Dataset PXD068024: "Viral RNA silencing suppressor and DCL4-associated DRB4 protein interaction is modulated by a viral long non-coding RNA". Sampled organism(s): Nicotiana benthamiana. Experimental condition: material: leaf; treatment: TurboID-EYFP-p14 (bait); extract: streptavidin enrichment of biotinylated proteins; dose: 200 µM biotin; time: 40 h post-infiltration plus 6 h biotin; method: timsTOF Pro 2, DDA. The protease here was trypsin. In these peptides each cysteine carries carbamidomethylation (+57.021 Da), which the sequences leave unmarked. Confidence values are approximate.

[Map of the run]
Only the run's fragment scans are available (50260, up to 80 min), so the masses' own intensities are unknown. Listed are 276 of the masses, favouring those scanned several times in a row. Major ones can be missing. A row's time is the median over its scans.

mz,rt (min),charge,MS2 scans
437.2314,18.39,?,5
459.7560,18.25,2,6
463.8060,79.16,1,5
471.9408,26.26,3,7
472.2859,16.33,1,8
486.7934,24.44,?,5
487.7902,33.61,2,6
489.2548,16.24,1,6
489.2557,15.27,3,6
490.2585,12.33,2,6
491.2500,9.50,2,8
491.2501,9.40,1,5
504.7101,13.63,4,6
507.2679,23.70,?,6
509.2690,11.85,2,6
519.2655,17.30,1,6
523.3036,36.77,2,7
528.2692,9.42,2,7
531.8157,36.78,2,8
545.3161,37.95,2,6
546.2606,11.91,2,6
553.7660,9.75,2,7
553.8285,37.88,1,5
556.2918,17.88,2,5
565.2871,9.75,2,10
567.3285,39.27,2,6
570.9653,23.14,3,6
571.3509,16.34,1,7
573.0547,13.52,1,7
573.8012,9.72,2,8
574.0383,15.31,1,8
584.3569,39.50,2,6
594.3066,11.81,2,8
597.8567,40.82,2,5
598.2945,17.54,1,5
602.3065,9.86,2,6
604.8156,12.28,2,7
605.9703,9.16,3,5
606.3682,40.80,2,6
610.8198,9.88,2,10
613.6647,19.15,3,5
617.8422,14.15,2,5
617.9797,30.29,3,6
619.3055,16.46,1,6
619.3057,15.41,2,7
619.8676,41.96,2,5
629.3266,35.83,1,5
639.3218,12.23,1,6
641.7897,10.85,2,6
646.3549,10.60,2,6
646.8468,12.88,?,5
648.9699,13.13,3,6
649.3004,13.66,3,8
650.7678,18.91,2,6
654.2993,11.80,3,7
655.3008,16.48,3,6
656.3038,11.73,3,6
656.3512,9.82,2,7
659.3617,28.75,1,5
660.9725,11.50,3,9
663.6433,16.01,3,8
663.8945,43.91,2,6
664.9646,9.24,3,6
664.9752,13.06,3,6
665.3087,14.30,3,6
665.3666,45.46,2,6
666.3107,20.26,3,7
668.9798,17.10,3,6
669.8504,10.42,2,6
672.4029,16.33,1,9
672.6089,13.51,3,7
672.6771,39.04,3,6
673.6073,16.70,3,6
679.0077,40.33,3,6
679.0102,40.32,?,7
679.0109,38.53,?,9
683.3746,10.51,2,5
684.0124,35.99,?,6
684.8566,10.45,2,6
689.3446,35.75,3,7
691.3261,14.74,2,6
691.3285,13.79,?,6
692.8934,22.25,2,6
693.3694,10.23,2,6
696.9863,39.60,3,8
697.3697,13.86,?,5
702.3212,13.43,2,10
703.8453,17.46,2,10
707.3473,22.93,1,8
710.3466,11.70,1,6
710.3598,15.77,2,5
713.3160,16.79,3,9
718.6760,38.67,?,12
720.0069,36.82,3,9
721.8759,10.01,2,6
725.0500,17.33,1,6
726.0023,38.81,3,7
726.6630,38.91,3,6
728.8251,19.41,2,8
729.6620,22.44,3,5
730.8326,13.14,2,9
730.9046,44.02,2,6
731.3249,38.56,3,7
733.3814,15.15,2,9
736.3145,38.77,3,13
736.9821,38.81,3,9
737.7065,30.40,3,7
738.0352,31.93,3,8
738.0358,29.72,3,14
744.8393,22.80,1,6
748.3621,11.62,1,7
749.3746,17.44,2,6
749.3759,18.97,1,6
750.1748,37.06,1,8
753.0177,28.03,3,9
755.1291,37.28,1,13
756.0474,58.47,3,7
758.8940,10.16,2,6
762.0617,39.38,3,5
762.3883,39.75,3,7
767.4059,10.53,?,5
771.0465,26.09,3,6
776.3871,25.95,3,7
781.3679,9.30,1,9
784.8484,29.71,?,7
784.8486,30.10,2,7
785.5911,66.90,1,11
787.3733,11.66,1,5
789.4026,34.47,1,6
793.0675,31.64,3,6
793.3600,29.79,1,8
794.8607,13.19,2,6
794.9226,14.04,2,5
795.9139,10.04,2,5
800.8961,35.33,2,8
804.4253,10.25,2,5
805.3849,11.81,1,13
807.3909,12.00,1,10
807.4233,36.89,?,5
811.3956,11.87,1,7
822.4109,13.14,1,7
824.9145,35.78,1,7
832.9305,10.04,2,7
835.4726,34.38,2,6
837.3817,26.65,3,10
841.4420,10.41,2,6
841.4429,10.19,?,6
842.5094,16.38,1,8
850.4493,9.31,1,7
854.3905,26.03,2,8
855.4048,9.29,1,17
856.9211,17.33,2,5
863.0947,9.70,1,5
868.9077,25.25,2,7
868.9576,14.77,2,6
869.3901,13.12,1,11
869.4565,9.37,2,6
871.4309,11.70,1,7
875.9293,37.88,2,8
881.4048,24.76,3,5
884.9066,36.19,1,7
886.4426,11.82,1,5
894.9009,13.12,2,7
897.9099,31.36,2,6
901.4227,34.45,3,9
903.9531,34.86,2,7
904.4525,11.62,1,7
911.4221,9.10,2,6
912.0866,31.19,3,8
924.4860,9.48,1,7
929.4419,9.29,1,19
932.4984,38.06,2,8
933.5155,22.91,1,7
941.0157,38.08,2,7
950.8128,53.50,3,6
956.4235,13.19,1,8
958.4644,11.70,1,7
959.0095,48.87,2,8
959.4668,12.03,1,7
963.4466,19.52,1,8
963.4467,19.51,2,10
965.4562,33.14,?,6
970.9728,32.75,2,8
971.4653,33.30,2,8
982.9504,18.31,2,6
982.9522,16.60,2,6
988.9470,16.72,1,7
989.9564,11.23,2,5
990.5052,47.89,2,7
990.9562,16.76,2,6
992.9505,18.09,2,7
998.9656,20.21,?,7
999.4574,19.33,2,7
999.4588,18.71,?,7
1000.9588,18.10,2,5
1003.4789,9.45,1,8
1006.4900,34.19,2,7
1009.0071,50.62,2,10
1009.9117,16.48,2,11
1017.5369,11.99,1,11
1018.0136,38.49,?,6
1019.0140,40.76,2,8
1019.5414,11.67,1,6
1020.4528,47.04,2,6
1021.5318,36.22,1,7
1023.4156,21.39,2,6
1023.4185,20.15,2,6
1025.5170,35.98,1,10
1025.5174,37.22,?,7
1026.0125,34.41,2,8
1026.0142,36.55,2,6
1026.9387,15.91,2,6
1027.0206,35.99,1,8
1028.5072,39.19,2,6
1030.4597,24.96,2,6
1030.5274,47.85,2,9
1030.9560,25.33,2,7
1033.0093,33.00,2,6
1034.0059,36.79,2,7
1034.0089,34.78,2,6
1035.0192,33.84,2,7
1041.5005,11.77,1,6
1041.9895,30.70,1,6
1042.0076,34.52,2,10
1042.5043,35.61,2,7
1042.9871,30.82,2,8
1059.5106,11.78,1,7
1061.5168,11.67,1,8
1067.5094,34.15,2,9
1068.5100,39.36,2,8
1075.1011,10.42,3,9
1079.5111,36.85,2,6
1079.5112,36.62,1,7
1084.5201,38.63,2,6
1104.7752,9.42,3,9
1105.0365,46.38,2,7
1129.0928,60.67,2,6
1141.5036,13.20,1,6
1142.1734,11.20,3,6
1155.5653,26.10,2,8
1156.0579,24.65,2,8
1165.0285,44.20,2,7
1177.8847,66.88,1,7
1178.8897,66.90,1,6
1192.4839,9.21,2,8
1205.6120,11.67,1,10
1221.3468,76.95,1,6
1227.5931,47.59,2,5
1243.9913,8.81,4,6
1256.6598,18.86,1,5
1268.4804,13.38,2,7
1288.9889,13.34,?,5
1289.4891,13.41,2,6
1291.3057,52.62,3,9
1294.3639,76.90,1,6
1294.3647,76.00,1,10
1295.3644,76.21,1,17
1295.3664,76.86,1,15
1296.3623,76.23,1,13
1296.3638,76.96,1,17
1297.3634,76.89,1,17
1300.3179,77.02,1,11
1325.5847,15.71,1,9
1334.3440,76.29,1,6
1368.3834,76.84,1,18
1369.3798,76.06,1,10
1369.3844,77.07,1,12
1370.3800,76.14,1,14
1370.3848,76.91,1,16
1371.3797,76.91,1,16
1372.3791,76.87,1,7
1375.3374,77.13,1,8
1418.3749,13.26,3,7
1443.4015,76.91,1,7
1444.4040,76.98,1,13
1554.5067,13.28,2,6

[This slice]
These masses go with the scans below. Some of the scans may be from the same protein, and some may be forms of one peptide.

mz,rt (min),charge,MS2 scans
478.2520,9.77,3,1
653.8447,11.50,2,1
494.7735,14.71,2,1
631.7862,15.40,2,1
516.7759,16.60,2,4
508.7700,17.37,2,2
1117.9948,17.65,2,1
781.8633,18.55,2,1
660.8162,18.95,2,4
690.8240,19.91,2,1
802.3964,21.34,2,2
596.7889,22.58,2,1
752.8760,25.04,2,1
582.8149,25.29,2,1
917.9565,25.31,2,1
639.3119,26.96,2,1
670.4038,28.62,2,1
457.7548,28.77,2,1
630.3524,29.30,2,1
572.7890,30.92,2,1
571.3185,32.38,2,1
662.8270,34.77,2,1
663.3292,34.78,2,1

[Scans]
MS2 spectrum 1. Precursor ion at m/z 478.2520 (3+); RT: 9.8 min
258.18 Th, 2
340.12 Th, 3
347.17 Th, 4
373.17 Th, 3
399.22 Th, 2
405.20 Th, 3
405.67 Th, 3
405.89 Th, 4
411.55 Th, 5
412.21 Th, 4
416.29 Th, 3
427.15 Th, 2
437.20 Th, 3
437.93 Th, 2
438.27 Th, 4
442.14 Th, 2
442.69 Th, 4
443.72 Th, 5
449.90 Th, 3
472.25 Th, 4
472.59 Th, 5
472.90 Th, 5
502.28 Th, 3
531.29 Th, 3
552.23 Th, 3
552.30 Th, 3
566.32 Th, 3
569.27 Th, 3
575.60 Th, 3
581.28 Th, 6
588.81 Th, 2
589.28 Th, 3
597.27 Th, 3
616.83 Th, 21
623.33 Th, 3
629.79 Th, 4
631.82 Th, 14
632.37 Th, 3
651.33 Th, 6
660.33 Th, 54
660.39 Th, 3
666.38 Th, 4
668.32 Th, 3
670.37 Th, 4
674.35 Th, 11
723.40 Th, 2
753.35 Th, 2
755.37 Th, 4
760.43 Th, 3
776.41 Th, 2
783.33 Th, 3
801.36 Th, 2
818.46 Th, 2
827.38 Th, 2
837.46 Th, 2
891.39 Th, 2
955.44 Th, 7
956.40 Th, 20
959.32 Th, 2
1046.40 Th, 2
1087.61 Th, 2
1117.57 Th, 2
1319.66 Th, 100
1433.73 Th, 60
Assigned peaks: 438.27 y3 +YKK, 666.38 y5 +EV, 723.40 y6 +G, 631.82 y11++, 1319.66 y12 +G, 660.33 y12++, 597.27 b6, 258.18 y2-NH3, 651.33 y12-H2O++, 569.27 a6, 472.25 p-H2O+++, 427.15 internal SDSH
Peptide candidates: {"IGSDSHLGEVYKK": "99%"}
Source protein: Ferredoxin--nitrite reductase, chloroplastic (LOC104226228, A0A1U7WQE3, Nicotiana sylvestris)

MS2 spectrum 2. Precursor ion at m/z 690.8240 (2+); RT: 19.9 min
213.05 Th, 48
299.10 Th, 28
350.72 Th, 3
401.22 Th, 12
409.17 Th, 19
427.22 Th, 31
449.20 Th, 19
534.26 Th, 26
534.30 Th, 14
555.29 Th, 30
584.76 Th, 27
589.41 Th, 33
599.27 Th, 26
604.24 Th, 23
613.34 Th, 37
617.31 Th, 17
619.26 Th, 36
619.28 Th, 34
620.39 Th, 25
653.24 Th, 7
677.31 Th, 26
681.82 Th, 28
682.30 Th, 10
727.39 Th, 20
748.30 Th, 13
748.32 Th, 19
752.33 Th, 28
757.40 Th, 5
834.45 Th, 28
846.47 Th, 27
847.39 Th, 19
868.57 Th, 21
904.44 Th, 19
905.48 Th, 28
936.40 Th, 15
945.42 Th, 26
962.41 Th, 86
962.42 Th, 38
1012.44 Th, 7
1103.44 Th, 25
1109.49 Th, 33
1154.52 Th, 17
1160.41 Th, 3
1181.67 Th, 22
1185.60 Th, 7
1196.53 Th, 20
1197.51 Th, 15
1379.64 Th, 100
Assigned peaks: 619.28 y5, 748.32 y6 +E, 847.39 y7 +V, 962.42 y8 +D, 1109.49 y9 +F, 1196.53 y10 +S, 534.26 b5, 401.22 b4-H2O, 681.82 p-H2O++, 682.30 p-NH3++
Peptide candidates: {"ALSFDVENNSER": "99%"}
Source protein: Acyltransferase GLAUCE-like (LOC107825023, A0A1S4D1T0, Nicotiana tabacum)

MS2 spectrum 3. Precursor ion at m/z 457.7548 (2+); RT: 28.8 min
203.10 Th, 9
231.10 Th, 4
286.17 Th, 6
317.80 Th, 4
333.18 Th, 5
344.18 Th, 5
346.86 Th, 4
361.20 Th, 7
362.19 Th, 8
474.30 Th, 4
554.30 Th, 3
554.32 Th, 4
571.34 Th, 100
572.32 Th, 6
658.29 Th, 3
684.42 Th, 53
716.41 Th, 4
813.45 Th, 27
Assigned peaks: 361.20 y2 +WR, 571.34 y4 +PI, 286.17 y4++, 684.42 y5 +L, 813.45 y6 +E, 231.10 b2 +TE, 344.18 b3 +L, 554.32 b5 +PI, 203.10 a2
Peptide candidates: {"TELPIWR": "99%"}
Source protein: Nardilysin isoform X1 (LOC104229059, A0A1U7WJ19, Nicotiana sylvestris)

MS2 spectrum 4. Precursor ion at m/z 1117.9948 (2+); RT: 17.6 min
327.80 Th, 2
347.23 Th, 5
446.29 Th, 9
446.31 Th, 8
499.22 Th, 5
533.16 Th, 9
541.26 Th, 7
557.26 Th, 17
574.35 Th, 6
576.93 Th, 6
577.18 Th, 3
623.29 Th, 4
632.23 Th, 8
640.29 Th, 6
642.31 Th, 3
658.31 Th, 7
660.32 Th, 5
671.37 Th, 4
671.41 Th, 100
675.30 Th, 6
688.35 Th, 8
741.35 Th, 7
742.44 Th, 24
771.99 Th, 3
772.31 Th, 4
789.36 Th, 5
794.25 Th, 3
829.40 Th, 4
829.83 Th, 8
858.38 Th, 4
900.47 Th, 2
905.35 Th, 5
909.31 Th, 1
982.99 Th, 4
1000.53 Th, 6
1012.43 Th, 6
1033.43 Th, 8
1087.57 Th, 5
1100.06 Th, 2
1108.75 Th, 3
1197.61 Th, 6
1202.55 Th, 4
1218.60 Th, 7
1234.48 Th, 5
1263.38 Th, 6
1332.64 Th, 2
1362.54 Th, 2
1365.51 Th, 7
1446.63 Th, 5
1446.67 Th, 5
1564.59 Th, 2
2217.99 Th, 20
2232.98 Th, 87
Assigned peaks: 347.23 y3 +TVK, 446.29 y4 +V, 574.35 y5 +Q, 671.41 y6 +P, 742.44 y7 +A, 1000.53 y9 +EE, 1087.57 y10 +S, 1446.67 y13 +DED, 789.36 y14++ +M, 557.26 b5, 658.31 b6 +T, 1033.43 b9 +MDE, 1564.59 b14, 640.29 b6-H2O, 772.31 b7-NH3
Peptide candidates: {"IVNDDTMDEDSEEAPQVTVK": "99%"}
Source protein: KH domain-containing protein At4g18375 (LOC104215751, A0A1U7V720, Nicotiana sylvestris)

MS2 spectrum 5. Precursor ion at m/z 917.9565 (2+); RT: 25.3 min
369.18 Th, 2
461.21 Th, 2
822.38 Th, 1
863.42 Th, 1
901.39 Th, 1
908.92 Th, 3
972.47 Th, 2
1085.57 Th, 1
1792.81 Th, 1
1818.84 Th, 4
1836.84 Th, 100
Assigned peaks: 972.47 y8, 1085.57 y9 +L, 863.42 b7, 822.38 b14-NH3++
Peptide candidates: {"NNTEYKLETFSAVYR": "60%", "other": "40%"}
Source protein: 40S ribosomal protein S7 (LOC104233039, A0A1U7XDX1, Nicotiana sylvestris), if the peptide is right

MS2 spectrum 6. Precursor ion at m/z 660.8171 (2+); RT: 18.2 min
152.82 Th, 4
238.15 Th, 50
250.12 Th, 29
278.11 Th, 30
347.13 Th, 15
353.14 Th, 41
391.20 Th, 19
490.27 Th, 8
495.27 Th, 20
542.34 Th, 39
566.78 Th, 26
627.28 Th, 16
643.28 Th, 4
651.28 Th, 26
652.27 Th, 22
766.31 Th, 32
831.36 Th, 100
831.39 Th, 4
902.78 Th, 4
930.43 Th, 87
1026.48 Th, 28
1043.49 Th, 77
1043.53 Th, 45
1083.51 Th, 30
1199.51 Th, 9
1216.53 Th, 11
Assigned peaks: 831.36 y6, 1043.53 y8 +IV, 278.11 b2 +NY, 391.20 b3 +I, 490.27 b4 +V, 930.43 b7 +YNY, 651.28 y5-NH3, 1026.48 y8-NH3, 250.12 a2
Peptide candidates: {"NYIVYNYSER": "90%"}
Source protein: ALG-2 interacting protein X-like (LOC104210763, A0A1U7UPH8, Nicotiana sylvestris)

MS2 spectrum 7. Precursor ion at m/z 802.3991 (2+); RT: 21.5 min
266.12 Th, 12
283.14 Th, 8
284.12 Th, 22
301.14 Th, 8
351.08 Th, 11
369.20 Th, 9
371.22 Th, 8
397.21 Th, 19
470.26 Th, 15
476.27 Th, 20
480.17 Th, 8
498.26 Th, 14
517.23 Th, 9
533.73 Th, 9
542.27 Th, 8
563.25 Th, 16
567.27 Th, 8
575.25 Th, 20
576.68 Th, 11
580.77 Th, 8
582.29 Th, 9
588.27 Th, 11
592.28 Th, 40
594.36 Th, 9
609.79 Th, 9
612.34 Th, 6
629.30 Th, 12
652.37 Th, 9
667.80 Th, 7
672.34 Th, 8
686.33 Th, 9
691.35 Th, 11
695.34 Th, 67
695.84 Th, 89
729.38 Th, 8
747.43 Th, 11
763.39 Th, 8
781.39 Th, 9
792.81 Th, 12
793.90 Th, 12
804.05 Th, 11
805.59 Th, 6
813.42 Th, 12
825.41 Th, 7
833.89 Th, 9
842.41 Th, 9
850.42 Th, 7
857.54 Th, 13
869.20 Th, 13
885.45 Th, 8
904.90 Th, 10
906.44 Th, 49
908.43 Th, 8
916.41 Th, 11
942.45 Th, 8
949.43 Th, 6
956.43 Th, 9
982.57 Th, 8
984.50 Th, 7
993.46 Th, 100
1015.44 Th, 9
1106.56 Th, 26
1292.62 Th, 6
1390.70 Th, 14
Assigned peaks: 592.28 y5, 691.35 y6 +V, 906.44 y9 +GSA, 993.46 y10 +S, 1106.56 y11 +I, 1292.62 y13 +DA, 695.34 y14++ +P, 498.26 b5, 842.41 b9, 575.25 y5-NH3, 686.33 y14-H2O++, 793.90 p-NH3++, 397.21 internal PDAI, 695.84 y14++ isotope
Peptide candidates: {"LTPDAISGSAVNMEAK": "99%"}
Source protein: Carotene epsilon-monooxygenase, chloroplastic (LOC107797056, A0A1S4AFI2, Nicotiana tabacum)

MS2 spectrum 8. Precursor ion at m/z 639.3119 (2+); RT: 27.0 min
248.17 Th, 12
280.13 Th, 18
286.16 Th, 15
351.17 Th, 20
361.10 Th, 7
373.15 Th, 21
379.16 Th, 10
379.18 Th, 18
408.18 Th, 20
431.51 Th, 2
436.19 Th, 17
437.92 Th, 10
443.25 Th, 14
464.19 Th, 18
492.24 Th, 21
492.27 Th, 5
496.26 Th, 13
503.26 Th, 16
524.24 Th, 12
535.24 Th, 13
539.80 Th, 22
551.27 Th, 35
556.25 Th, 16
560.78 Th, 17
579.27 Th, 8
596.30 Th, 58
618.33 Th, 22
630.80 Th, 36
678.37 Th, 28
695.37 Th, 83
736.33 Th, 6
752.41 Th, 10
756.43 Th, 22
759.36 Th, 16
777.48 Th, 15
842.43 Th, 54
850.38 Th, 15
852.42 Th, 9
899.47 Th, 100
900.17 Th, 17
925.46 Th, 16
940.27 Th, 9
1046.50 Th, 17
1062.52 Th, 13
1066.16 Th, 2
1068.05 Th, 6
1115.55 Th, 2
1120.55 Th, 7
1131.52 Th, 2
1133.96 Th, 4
Assigned peaks: 596.30 y5, 695.37 y6 +V, 842.43 y7 +F, 899.47 y8 +G, 1062.52 y9 +Y, 379.16 b4, 436.19 b5 +G, 1131.52 b11, 492.24 y4-NH3, 579.27 y5-NH3, 551.27 y10-H2O++, 408.18 a5, 630.80 p-NH3++
Peptide candidates: {"SAGYGFVSFNTK": "99%"}
Source protein: 28 kDa ribonucleoprotein, chloroplastic (LOC104221293, A0A1U7W8P9, Nicotiana sylvestris)

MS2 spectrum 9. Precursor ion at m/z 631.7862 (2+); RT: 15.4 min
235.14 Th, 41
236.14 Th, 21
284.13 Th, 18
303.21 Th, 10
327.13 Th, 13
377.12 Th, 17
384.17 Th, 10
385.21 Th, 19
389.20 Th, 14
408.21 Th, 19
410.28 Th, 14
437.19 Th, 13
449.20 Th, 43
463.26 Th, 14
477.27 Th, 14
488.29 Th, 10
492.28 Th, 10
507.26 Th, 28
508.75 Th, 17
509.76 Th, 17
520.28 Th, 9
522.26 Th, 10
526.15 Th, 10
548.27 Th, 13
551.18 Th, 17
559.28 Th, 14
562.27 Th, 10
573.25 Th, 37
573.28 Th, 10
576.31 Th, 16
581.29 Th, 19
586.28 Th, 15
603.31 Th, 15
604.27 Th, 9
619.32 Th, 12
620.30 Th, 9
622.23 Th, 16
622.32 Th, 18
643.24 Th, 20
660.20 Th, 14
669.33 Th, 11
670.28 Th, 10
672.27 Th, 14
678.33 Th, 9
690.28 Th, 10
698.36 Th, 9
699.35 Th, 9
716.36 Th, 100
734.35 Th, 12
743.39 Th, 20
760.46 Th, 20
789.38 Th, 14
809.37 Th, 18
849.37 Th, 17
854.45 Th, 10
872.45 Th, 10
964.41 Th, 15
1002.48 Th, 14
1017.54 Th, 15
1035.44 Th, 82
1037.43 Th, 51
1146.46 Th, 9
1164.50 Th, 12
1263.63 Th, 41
Assigned peaks: 488.29 y4, 603.31 y5 +D, 734.35 y6 +M, 849.37 y7 +D, 964.41 y8 +D, 1035.44 y9 +A, 586.28 y5-NH3, 1146.46 y10-NH3, 573.25 y10-H2O++, 643.24 b6-NH3
Peptide candidates: {"VQADDMDELAR": "99%"}
Source protein: Ferredoxin--nitrite reductase, chloroplastic (LOC104226228, A0A1U7WQE3, Nicotiana sylvestris)
Further peaks fit a co-eluting peptide: VYEGVPPPYDK, charge 2, m/z 632.31; its peaks: 449.20 b4, 522.26 y4, 548.27 b5, 716.36 y6, 872.45 y8

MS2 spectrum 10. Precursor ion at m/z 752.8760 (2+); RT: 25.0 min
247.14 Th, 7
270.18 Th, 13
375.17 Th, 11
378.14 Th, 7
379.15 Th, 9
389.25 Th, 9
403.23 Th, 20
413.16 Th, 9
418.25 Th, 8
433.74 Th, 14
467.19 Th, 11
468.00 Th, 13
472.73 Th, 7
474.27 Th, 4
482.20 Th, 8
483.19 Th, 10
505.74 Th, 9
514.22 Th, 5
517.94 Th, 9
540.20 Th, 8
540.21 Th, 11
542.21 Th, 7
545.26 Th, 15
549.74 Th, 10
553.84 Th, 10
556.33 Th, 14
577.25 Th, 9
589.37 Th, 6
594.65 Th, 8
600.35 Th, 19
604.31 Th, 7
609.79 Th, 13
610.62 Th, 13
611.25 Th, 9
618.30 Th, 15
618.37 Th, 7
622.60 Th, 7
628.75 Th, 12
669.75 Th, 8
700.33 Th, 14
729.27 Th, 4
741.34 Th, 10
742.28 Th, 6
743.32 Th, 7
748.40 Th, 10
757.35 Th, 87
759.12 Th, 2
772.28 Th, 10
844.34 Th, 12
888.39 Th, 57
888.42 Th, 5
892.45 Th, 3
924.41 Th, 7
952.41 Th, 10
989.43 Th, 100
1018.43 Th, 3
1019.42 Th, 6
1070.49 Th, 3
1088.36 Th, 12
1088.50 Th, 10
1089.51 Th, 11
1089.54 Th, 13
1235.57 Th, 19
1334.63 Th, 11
Assigned peaks: 700.33 y6, 757.35 y7 +G, 888.39 y8 +M, 989.43 y9 +T, 1088.50 y10 +V, 1235.57 y11 +F, 618.30 y11++, 1334.63 y12 +V, 270.18 b3 +GLV, 748.40 b7, 892.45 b9 +GS, 1070.49 y10-H2O, 609.79 y11-NH3++, 247.14 internal VF, 413.16 internal MGSH, 467.19 internal HEEA, 1089.51 y10 isotope
Peptide candidates: {"GLVFVTMGSHEEAK": "99%"}
Source protein: 28 kDa ribonucleoprotein, chloroplastic (LOC104221293, A0A1U7W8P9, Nicotiana sylvestris)

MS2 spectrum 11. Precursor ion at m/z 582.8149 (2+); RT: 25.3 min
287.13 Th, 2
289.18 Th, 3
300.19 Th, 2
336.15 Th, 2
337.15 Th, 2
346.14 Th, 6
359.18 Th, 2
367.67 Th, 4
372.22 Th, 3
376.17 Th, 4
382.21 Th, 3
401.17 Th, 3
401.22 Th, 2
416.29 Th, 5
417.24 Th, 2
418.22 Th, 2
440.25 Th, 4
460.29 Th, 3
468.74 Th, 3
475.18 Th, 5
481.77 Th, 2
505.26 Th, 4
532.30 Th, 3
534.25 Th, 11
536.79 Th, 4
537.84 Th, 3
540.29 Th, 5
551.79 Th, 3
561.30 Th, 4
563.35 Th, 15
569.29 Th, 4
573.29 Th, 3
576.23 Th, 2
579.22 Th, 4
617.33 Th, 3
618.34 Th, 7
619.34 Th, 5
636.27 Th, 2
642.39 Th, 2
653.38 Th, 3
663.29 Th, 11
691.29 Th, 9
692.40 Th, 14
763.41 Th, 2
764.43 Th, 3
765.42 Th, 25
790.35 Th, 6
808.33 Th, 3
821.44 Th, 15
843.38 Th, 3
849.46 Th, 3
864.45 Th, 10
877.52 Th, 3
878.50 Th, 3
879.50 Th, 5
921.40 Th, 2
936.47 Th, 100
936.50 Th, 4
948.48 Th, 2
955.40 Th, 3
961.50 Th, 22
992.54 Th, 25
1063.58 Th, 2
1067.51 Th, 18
Assigned peaks: 289.18 y3 +AAK, 418.22 y4 +E, 505.26 y5 +S, 618.34 y6 +L, 765.42 y7 +F, 878.50 y8 +L, 992.54 y10 +GG, 1063.58 y11 +A, 287.13 b4, 382.21 b5-H2O
Peptide candidates: {"TAGGLFLSEAAK": "99%"}
Source protein: 20 kDa chaperonin, chloroplastic (LOC104221237, A0A1U7W025, Nicotiana sylvestris)

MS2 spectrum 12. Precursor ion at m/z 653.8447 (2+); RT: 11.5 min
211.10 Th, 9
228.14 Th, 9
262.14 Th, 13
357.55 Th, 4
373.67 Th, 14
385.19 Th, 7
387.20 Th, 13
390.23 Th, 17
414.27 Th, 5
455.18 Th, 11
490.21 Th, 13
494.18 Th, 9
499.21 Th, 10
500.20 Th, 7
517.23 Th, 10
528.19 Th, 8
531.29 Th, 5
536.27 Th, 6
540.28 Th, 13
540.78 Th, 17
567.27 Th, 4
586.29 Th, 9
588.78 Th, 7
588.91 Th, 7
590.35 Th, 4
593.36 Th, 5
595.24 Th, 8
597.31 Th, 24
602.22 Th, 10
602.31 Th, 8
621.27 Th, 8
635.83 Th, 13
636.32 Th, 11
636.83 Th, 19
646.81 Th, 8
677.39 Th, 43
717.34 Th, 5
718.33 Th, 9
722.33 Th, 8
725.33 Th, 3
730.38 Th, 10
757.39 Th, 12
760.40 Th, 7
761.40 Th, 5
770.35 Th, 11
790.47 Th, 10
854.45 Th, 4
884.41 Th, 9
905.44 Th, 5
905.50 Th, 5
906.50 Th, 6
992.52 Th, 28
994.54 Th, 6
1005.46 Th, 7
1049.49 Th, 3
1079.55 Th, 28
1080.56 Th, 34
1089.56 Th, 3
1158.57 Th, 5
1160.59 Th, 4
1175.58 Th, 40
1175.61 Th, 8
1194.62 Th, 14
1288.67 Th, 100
Assigned peaks: 262.14 y2 +DK, 390.23 y3 +K, 590.35 y5 +SL, 677.39 y6 +S, 790.47 y7 +I, 905.50 y8 +D, 992.52 y9 +S, 1079.55 y10 +S, 540.28 y10++, 597.31 y11++ +N, 228.14 b2 +LN, 517.23 b5 +SSD, 717.34 b7 +IS, 1160.59 b11, 1175.58 y11-H2O, 211.10 b2-NH3, 499.21 b5-H2O, 500.20 b5-NH3, 540.78 y10++ isotope, 1080.56 y10 isotope
Peptide candidates: {"LNSSDISSLKDK": "99%"}
Source protein: Acyltransferase GLAUCE-like (LOC107825023, A0A1S4D1T0, Nicotiana tabacum)

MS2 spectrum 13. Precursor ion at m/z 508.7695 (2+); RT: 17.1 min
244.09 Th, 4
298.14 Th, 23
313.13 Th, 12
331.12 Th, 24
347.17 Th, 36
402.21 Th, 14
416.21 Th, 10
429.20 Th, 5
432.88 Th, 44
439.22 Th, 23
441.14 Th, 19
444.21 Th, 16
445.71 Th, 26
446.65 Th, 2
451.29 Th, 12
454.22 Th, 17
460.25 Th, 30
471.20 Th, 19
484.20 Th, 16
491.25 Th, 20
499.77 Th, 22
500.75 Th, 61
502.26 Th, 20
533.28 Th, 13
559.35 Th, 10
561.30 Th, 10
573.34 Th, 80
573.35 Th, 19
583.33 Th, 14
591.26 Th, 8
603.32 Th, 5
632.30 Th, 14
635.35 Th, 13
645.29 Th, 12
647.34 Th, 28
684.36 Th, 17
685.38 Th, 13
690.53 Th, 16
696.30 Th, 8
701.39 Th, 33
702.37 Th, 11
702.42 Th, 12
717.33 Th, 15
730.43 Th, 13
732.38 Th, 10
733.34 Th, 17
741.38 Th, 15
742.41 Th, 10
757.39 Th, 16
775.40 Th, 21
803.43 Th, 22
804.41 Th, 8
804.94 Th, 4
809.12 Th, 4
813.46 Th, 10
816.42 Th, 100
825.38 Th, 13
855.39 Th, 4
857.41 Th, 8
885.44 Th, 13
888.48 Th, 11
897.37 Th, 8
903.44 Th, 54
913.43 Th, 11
Assigned peaks: 347.17 y3 +DGR, 460.25 y4 +L, 573.34 y5 +L, 701.39 y6 +Q, 816.42 y7 +D, 903.44 y8 +S, 444.21 b4, 684.36 y6-NH3, 885.44 y8-H2O, 298.14 b3-H2O, 825.38 b8-NH3, 416.21 a4, 499.77 p-H2O++, 331.12 internal SDQ
Peptide candidates: {"ISDQLLDGR": "95%"}
Source protein: Uncharacterized protein isoform X1 (LOC107762537, A0A1S3X9E0, Nicotiana tabacum)

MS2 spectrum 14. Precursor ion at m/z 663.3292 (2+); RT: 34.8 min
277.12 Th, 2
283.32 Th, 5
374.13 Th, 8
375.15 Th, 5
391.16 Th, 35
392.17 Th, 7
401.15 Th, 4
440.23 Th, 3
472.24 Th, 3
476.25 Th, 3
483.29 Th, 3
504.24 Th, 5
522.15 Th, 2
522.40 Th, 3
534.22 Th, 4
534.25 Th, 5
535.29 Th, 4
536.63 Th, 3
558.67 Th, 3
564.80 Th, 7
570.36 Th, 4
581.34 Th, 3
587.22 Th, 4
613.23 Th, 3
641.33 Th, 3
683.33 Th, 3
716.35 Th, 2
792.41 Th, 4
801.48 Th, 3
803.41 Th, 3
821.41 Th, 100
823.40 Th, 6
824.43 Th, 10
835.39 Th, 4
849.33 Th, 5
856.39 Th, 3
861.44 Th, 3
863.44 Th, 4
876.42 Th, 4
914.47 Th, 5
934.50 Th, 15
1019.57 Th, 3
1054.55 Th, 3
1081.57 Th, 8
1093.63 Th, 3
Assigned peaks: 821.41 y7, 934.50 y8 +I, 1081.57 y9 +F, 391.16 b3 +NEF, 504.24 b4 +I, 803.41 y7-H2O, 374.13 b3-NH3, 476.25 a4, 534.22 internal PSDFS
Peptide candidates: {"NEFIPSDFSIR with an M+1 precursor": "55%", "other": "45%"}
Source protein: Nardilysin isoform X1 (LOC104229059, A0A1U7WJ19, Nicotiana sylvestris), if the peptide is right

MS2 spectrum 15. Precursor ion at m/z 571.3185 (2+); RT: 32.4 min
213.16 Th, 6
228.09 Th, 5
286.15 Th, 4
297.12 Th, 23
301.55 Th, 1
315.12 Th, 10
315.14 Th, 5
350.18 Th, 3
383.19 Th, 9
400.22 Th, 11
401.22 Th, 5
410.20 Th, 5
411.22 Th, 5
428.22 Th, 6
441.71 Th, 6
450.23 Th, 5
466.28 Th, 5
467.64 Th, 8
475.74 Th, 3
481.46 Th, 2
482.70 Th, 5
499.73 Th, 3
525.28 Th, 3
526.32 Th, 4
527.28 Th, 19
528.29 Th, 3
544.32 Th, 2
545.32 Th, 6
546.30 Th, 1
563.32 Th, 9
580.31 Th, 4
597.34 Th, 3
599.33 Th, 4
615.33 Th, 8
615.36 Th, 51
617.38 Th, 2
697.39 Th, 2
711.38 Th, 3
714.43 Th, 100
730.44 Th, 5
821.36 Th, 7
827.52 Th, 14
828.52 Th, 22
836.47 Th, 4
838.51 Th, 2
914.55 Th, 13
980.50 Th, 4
Assigned peaks: 615.36 y5, 714.43 y6 +V, 827.52 y7 +L, 315.12 b3 +EAN, 428.22 b4 +L, 527.28 b5 +V, 597.34 y5-H2O, 697.39 y6-NH3, 297.12 b3-H2O, 410.20 b4-H2O, 400.22 a4
Peptide candidates: {"EANLVNTPRK": "90%"}
Source protein: Shugoshin-1-like isoform X1 (LOC104242323, A0A1U7XUG7, Nicotiana sylvestris)

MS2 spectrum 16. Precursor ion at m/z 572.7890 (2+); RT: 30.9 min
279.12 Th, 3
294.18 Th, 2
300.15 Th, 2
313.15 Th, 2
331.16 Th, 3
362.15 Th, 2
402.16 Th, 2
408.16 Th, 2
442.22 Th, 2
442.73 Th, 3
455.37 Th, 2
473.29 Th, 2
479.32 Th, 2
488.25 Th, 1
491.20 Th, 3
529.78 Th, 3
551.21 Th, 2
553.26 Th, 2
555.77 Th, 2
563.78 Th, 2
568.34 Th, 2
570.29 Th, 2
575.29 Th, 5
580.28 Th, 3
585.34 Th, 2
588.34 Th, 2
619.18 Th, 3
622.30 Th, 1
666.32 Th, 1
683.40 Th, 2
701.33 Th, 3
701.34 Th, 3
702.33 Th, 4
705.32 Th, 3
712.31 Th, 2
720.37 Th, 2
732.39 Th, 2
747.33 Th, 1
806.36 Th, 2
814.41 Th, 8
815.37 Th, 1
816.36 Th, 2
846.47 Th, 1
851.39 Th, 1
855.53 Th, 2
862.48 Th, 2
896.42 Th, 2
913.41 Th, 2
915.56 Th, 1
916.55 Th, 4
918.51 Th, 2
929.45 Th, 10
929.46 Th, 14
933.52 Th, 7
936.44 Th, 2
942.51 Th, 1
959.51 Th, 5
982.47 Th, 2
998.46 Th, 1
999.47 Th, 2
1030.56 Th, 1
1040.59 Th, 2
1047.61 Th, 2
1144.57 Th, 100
Assigned peaks: 294.18 y2 +FK, 570.29 y4 +EF, 701.33 y5 +M, 814.41 y6 +L, 929.45 y7 +D, 331.16 b3 +SKD, 575.29 b5 +LM, 851.39 b7 +EF, 998.46 b8 +F, 553.26 y4-NH3, 313.15 b3-H2O, 563.78 p-H2O++, 1144.57 p, 999.47 b8 isotope
Peptide candidates: {"SKDLMEFFK": "99%"}
Source protein: 28 kDa ribonucleoprotein, chloroplastic (LOC104221293, A0A1U7W8P9, Nicotiana sylvestris)

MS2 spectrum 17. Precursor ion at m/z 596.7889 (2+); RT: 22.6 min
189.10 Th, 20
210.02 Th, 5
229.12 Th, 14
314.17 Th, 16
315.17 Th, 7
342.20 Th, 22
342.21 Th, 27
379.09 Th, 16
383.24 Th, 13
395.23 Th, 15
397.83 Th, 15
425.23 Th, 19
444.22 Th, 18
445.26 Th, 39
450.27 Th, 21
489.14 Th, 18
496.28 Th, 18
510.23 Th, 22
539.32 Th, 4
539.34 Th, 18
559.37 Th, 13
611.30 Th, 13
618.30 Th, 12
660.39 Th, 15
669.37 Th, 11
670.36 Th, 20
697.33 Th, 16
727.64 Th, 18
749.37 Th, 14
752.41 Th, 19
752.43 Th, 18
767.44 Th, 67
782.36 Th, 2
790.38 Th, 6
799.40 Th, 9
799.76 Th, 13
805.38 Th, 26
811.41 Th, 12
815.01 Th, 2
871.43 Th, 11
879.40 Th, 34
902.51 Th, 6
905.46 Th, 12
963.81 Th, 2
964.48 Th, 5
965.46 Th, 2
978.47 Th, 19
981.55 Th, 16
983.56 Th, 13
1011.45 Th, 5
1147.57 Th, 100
Assigned peaks: no ion series assigned
Peptide candidates: no peptide assigned

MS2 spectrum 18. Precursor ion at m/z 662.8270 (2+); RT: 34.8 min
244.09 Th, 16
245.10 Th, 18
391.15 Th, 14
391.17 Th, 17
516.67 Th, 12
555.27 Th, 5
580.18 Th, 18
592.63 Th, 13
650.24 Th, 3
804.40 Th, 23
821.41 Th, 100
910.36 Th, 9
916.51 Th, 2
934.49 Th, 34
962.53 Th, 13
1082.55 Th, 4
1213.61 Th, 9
Assigned peaks: 821.41 y7, 934.49 y8 +I, 244.09 b2 +NE, 391.17 b3 +F, 804.40 y7-NH3, 916.51 y8-H2O
Peptide candidates: {"NEFIPSDFSIR": "90%"}
Source protein: Nardilysin isoform X1 (LOC104229059, A0A1U7WJ19, Nicotiana sylvestris)

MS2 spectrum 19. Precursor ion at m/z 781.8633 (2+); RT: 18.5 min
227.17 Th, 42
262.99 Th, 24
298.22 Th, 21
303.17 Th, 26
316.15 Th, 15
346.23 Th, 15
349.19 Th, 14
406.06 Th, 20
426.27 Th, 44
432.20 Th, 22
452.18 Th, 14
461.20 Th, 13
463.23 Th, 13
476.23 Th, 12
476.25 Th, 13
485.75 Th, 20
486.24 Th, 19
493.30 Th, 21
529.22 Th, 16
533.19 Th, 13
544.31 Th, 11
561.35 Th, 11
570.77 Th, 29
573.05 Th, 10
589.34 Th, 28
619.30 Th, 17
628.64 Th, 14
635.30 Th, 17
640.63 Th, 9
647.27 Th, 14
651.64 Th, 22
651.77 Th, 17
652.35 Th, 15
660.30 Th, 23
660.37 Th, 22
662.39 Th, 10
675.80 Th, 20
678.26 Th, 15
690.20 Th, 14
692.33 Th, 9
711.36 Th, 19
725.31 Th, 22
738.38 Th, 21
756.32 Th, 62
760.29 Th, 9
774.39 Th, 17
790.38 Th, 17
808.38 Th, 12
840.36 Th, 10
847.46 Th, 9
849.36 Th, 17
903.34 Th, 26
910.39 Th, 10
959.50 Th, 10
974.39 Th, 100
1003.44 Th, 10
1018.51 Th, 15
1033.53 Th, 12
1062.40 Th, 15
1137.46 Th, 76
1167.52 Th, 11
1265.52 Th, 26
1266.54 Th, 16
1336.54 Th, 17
Assigned peaks: 349.19 y3 +SSR, 756.32 y6 +DYE, 903.34 y7 +M[+15.9949], 452.18 y7++, 974.39 y8 +A, 1137.46 y9 +Y, 1265.52 y10 +Q, 1336.54 y11 +A, 725.31 y12++ +L, 227.17 b2 +LL, 426.27 b4 +AQ, 589.34 b5 +Y, 660.37 b6 +A, 461.20 y4-NH3, 910.39 y8-CH4SO, 790.38 b7-NH3, 476.25 internal LAQY
Peptide candidates: {"LLAQYAM[+15.9949]DYESSR": "99%"}
Source protein: Uncharacterized protein C4F10.09c-like (LOC104244376, A0A1U7YFS4, Nicotiana sylvestris)

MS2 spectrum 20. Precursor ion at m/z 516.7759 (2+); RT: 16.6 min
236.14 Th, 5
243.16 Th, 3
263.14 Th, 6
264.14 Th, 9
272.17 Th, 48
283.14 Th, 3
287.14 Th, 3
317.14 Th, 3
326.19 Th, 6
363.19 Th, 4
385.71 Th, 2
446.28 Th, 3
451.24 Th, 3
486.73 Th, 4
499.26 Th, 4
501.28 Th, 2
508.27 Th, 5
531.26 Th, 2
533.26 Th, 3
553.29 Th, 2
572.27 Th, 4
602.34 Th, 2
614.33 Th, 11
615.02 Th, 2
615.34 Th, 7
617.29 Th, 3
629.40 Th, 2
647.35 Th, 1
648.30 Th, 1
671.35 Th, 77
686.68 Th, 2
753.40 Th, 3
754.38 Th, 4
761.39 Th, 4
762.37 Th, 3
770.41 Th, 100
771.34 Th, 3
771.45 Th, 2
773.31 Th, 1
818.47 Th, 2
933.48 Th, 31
Assigned peaks: 272.17 y2 +PR, 614.33 y5 +NLD, 671.35 y6 +G, 770.41 y7 +V, 385.71 y7++, 933.48 y8 +Y, 263.14 b2 +VY, 533.26 b5 +VGN, 761.39 b7 +LD, 508.27 p-NH3++
Peptide candidates: {"VYVGNLDPR": "99%"}
Source protein: Serine/arginine-rich splicing factor RSZ22A isoform X1 (LOC104229117, A0A1U7WZE9, Nicotiana sylvestris)

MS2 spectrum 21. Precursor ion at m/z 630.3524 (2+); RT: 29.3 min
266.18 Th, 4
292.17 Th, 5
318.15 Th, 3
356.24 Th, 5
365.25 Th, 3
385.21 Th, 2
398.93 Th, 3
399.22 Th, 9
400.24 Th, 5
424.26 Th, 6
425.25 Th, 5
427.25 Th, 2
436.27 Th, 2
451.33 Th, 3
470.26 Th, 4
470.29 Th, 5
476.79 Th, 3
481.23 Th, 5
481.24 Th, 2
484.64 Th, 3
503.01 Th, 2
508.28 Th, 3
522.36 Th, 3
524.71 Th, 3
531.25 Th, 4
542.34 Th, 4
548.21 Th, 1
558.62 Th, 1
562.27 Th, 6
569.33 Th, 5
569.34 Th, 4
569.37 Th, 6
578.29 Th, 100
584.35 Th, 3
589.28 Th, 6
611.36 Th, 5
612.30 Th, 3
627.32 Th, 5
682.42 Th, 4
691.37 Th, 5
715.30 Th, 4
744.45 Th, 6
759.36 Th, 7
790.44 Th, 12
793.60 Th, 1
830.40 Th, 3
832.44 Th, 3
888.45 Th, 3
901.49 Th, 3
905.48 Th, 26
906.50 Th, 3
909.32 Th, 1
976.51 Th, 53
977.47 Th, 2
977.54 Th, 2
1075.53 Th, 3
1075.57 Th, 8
Assigned peaks: 481.24 y4, 578.29 y5 +P, 691.37 y6 +L, 790.44 y7 +V, 905.48 y8 +D, 976.51 y9 +A, 1075.57 y10 +V, 470.26 b5, 569.33 b6 +V, 682.42 b7 +L, 292.17 y2-H2O, 888.45 y8-NH3, 266.18 b3-H2O, 385.21 internal VADV, 399.22 internal LVAD
Peptide candidates: {"ALVADVLPGNYK": "99%"}
Source protein: Carotene epsilon-monooxygenase, chloroplastic (LOC107797056, A0A1S4AFI2, Nicotiana tabacum)

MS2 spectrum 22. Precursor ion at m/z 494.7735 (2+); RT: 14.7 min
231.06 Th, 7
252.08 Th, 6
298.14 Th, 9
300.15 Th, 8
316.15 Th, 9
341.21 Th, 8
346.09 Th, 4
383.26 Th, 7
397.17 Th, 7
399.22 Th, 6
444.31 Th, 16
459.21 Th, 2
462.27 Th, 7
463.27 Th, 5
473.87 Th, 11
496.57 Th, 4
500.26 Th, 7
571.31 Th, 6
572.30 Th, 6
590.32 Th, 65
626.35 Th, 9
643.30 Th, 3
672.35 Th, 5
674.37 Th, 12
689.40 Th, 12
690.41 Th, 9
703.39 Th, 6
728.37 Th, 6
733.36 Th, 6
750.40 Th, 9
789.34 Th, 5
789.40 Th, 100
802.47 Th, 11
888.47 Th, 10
Assigned peaks: 590.32 y5, 689.40 y6 +V, 802.47 y7 +L, 300.15 b3 +DAL, 399.22 b4 +V, 626.35 b6 +QV, 341.21 internal LVQ
Peptide candidates: {"DALVQVTSR": "99%"}
Source protein: KH domain-containing protein At4g18375 (LOC104215751, A0A1U7V720, Nicotiana sylvestris)

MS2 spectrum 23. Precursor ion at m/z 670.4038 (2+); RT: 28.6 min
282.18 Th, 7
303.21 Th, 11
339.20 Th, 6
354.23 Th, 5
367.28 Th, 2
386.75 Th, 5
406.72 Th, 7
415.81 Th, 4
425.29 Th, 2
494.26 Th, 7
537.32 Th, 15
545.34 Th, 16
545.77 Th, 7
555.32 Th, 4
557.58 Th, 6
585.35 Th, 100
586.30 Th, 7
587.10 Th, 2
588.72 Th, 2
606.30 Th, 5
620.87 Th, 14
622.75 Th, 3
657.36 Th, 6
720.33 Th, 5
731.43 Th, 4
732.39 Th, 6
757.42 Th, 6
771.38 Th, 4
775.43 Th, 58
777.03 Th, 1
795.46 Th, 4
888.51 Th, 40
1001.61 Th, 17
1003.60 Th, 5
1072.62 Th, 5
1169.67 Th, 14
Assigned peaks: 303.21 y2 +KR, 545.34 y4 +LE, 775.43 y6 +TE, 888.51 y7 +I, 1001.61 y8 +L, 585.35 y10++ +PA, 620.87 y11++ +A, 339.20 b4, 795.46 b8, 657.36 y5-NH3, 757.42 y6-H2O, 282.18 internal PAL
Peptide candidates: {"VAPALITELEKR": "99%"}
Source protein: Root phototropism protein 3-like isoform X1 (LOC104217516, A0A1U7VUJ8, Nicotiana sylvestris)

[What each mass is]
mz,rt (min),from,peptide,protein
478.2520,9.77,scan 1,IGSDSHLGEVYKK,"Ferredoxin--nitrite reductase, chloroplastic (A0A1U7WQE3)"
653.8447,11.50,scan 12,LNSSDISSLKDK,Acyltransferase GLAUCE-like (A0A1S4D1T0)
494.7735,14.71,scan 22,DALVQVTSR,KH domain-containing protein At4g18375 (A0A1U7V720)
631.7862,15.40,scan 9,VQADDMDELAR,"Ferredoxin--nitrite reductase, chloroplastic (A0A1U7WQE3)"
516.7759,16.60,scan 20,VYVGNLDPR,Serine/arginine-rich splicing factor RSZ22A isoform X1 (A0A1U7WZE9)
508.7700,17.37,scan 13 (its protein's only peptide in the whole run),ISDQLLDGR,Uncharacterized protein isoform X1 (A0A1S3X9E0) (rests on one peptide)
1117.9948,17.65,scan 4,IVNDDTMDEDSEEAPQVTVK,KH domain-containing protein At4g18375 (A0A1U7V720)
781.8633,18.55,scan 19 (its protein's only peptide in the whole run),LLAQYAM[+15.9949]DYESSR,Uncharacterized protein C4F10.09c-like (A0A1U7YFS4) (rests on one peptide)
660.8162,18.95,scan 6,NYIVYNYSER,ALG-2 interacting protein X-like (A0A1U7UPH8)
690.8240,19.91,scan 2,ALSFDVENNSER,Acyltransferase GLAUCE-like (A0A1S4D1T0)
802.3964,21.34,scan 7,LTPDAISGSAVNMEAK,"Carotene epsilon-monooxygenase, chloroplastic (A0A1S4AFI2)"
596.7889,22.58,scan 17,unknown,-
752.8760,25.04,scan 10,GLVFVTMGSHEEAK,"28 kDa ribonucleoprotein, chloroplastic (A0A1U7W8P9)"
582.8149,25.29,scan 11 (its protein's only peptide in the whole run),TAGGLFLSEAAK,"20 kDa chaperonin, chloroplastic (A0A1U7W025) (rests on one peptide)"
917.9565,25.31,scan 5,NNTEYKLETFSAVYR (uncertain),"40S ribosomal protein S7 (A0A1U7XDX1), if the peptide is right"
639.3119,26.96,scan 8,SAGYGFVSFNTK,"28 kDa ribonucleoprotein, chloroplastic (A0A1U7W8P9)"
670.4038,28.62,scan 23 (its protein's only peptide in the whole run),VAPALITELEKR,Root phototropism protein 3-like isoform X1 (A0A1U7VUJ8) (rests on one peptide)
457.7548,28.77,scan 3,TELPIWR,Nardilysin isoform X1 (A0A1U7WJ19)
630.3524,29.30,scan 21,ALVADVLPGNYK,"Carotene epsilon-monooxygenase, chloroplastic (A0A1S4AFI2)"
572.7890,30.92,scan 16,SKDLMEFFK,"28 kDa ribonucleoprotein, chloroplastic (A0A1U7W8P9)"
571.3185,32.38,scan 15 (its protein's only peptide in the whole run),EANLVNTPRK,Shugoshin-1-like isoform X1 (A0A1U7XUG7) (rests on one peptide)
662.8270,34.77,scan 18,NEFIPSDFSIR,Nardilysin isoform X1 (A0A1U7WJ19)
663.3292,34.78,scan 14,NEFIPSDFSIR with an M+1 precursor (uncertain),"Nardilysin isoform X1 (A0A1U7WJ19), if the peptide is right"

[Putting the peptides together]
- Scans 1 and 9: 2 peptides of Ferredoxin--nitrite reductase, chloroplastic (LOC104226228, A0A1U7WQE3, Nicotiana sylvestris). These scans cover residues 401-411 and 535-547 of its 578 residues.
- Scans 2 and 12: 2 peptides of Acyltransferase GLAUCE-like (LOC107825023, A0A1S4D1T0, Nicotiana tabacum). These scans cover residues 251-262 and 288-299 of its 456 residues.
- Scans 3 and 18: 2 peptides of Nardilysin isoform X1 (LOC104229059, A0A1U7WJ19, Nicotiana sylvestris). These scans cover residues 310-316 and 553-563 of its 1025 residues. Scan 14 may belong here too.
- Scans 4 and 22: 2 peptides of KH domain-containing protein At4g18375 (LOC104215751, A0A1U7V720, Nicotiana sylvestris). These scans cover residues 123-142 and 431-439 of its 562 residues.
- Scans 7 and 21: 2 peptides of Carotene epsilon-monooxygenase, chloroplastic (LOC107797056, A0A1S4AFI2, Nicotiana tabacum). These scans cover residues 197-212 and 415-426 of its 544 residues.
- Scans 8, 10 and 16: 3 peptides of 28 kDa ribonucleoprotein, chloroplastic (LOC104221293, A0A1U7W8P9, Nicotiana sylvestris). These scans cover residues 136-149, 202-210 and 231-242 of its 293 residues.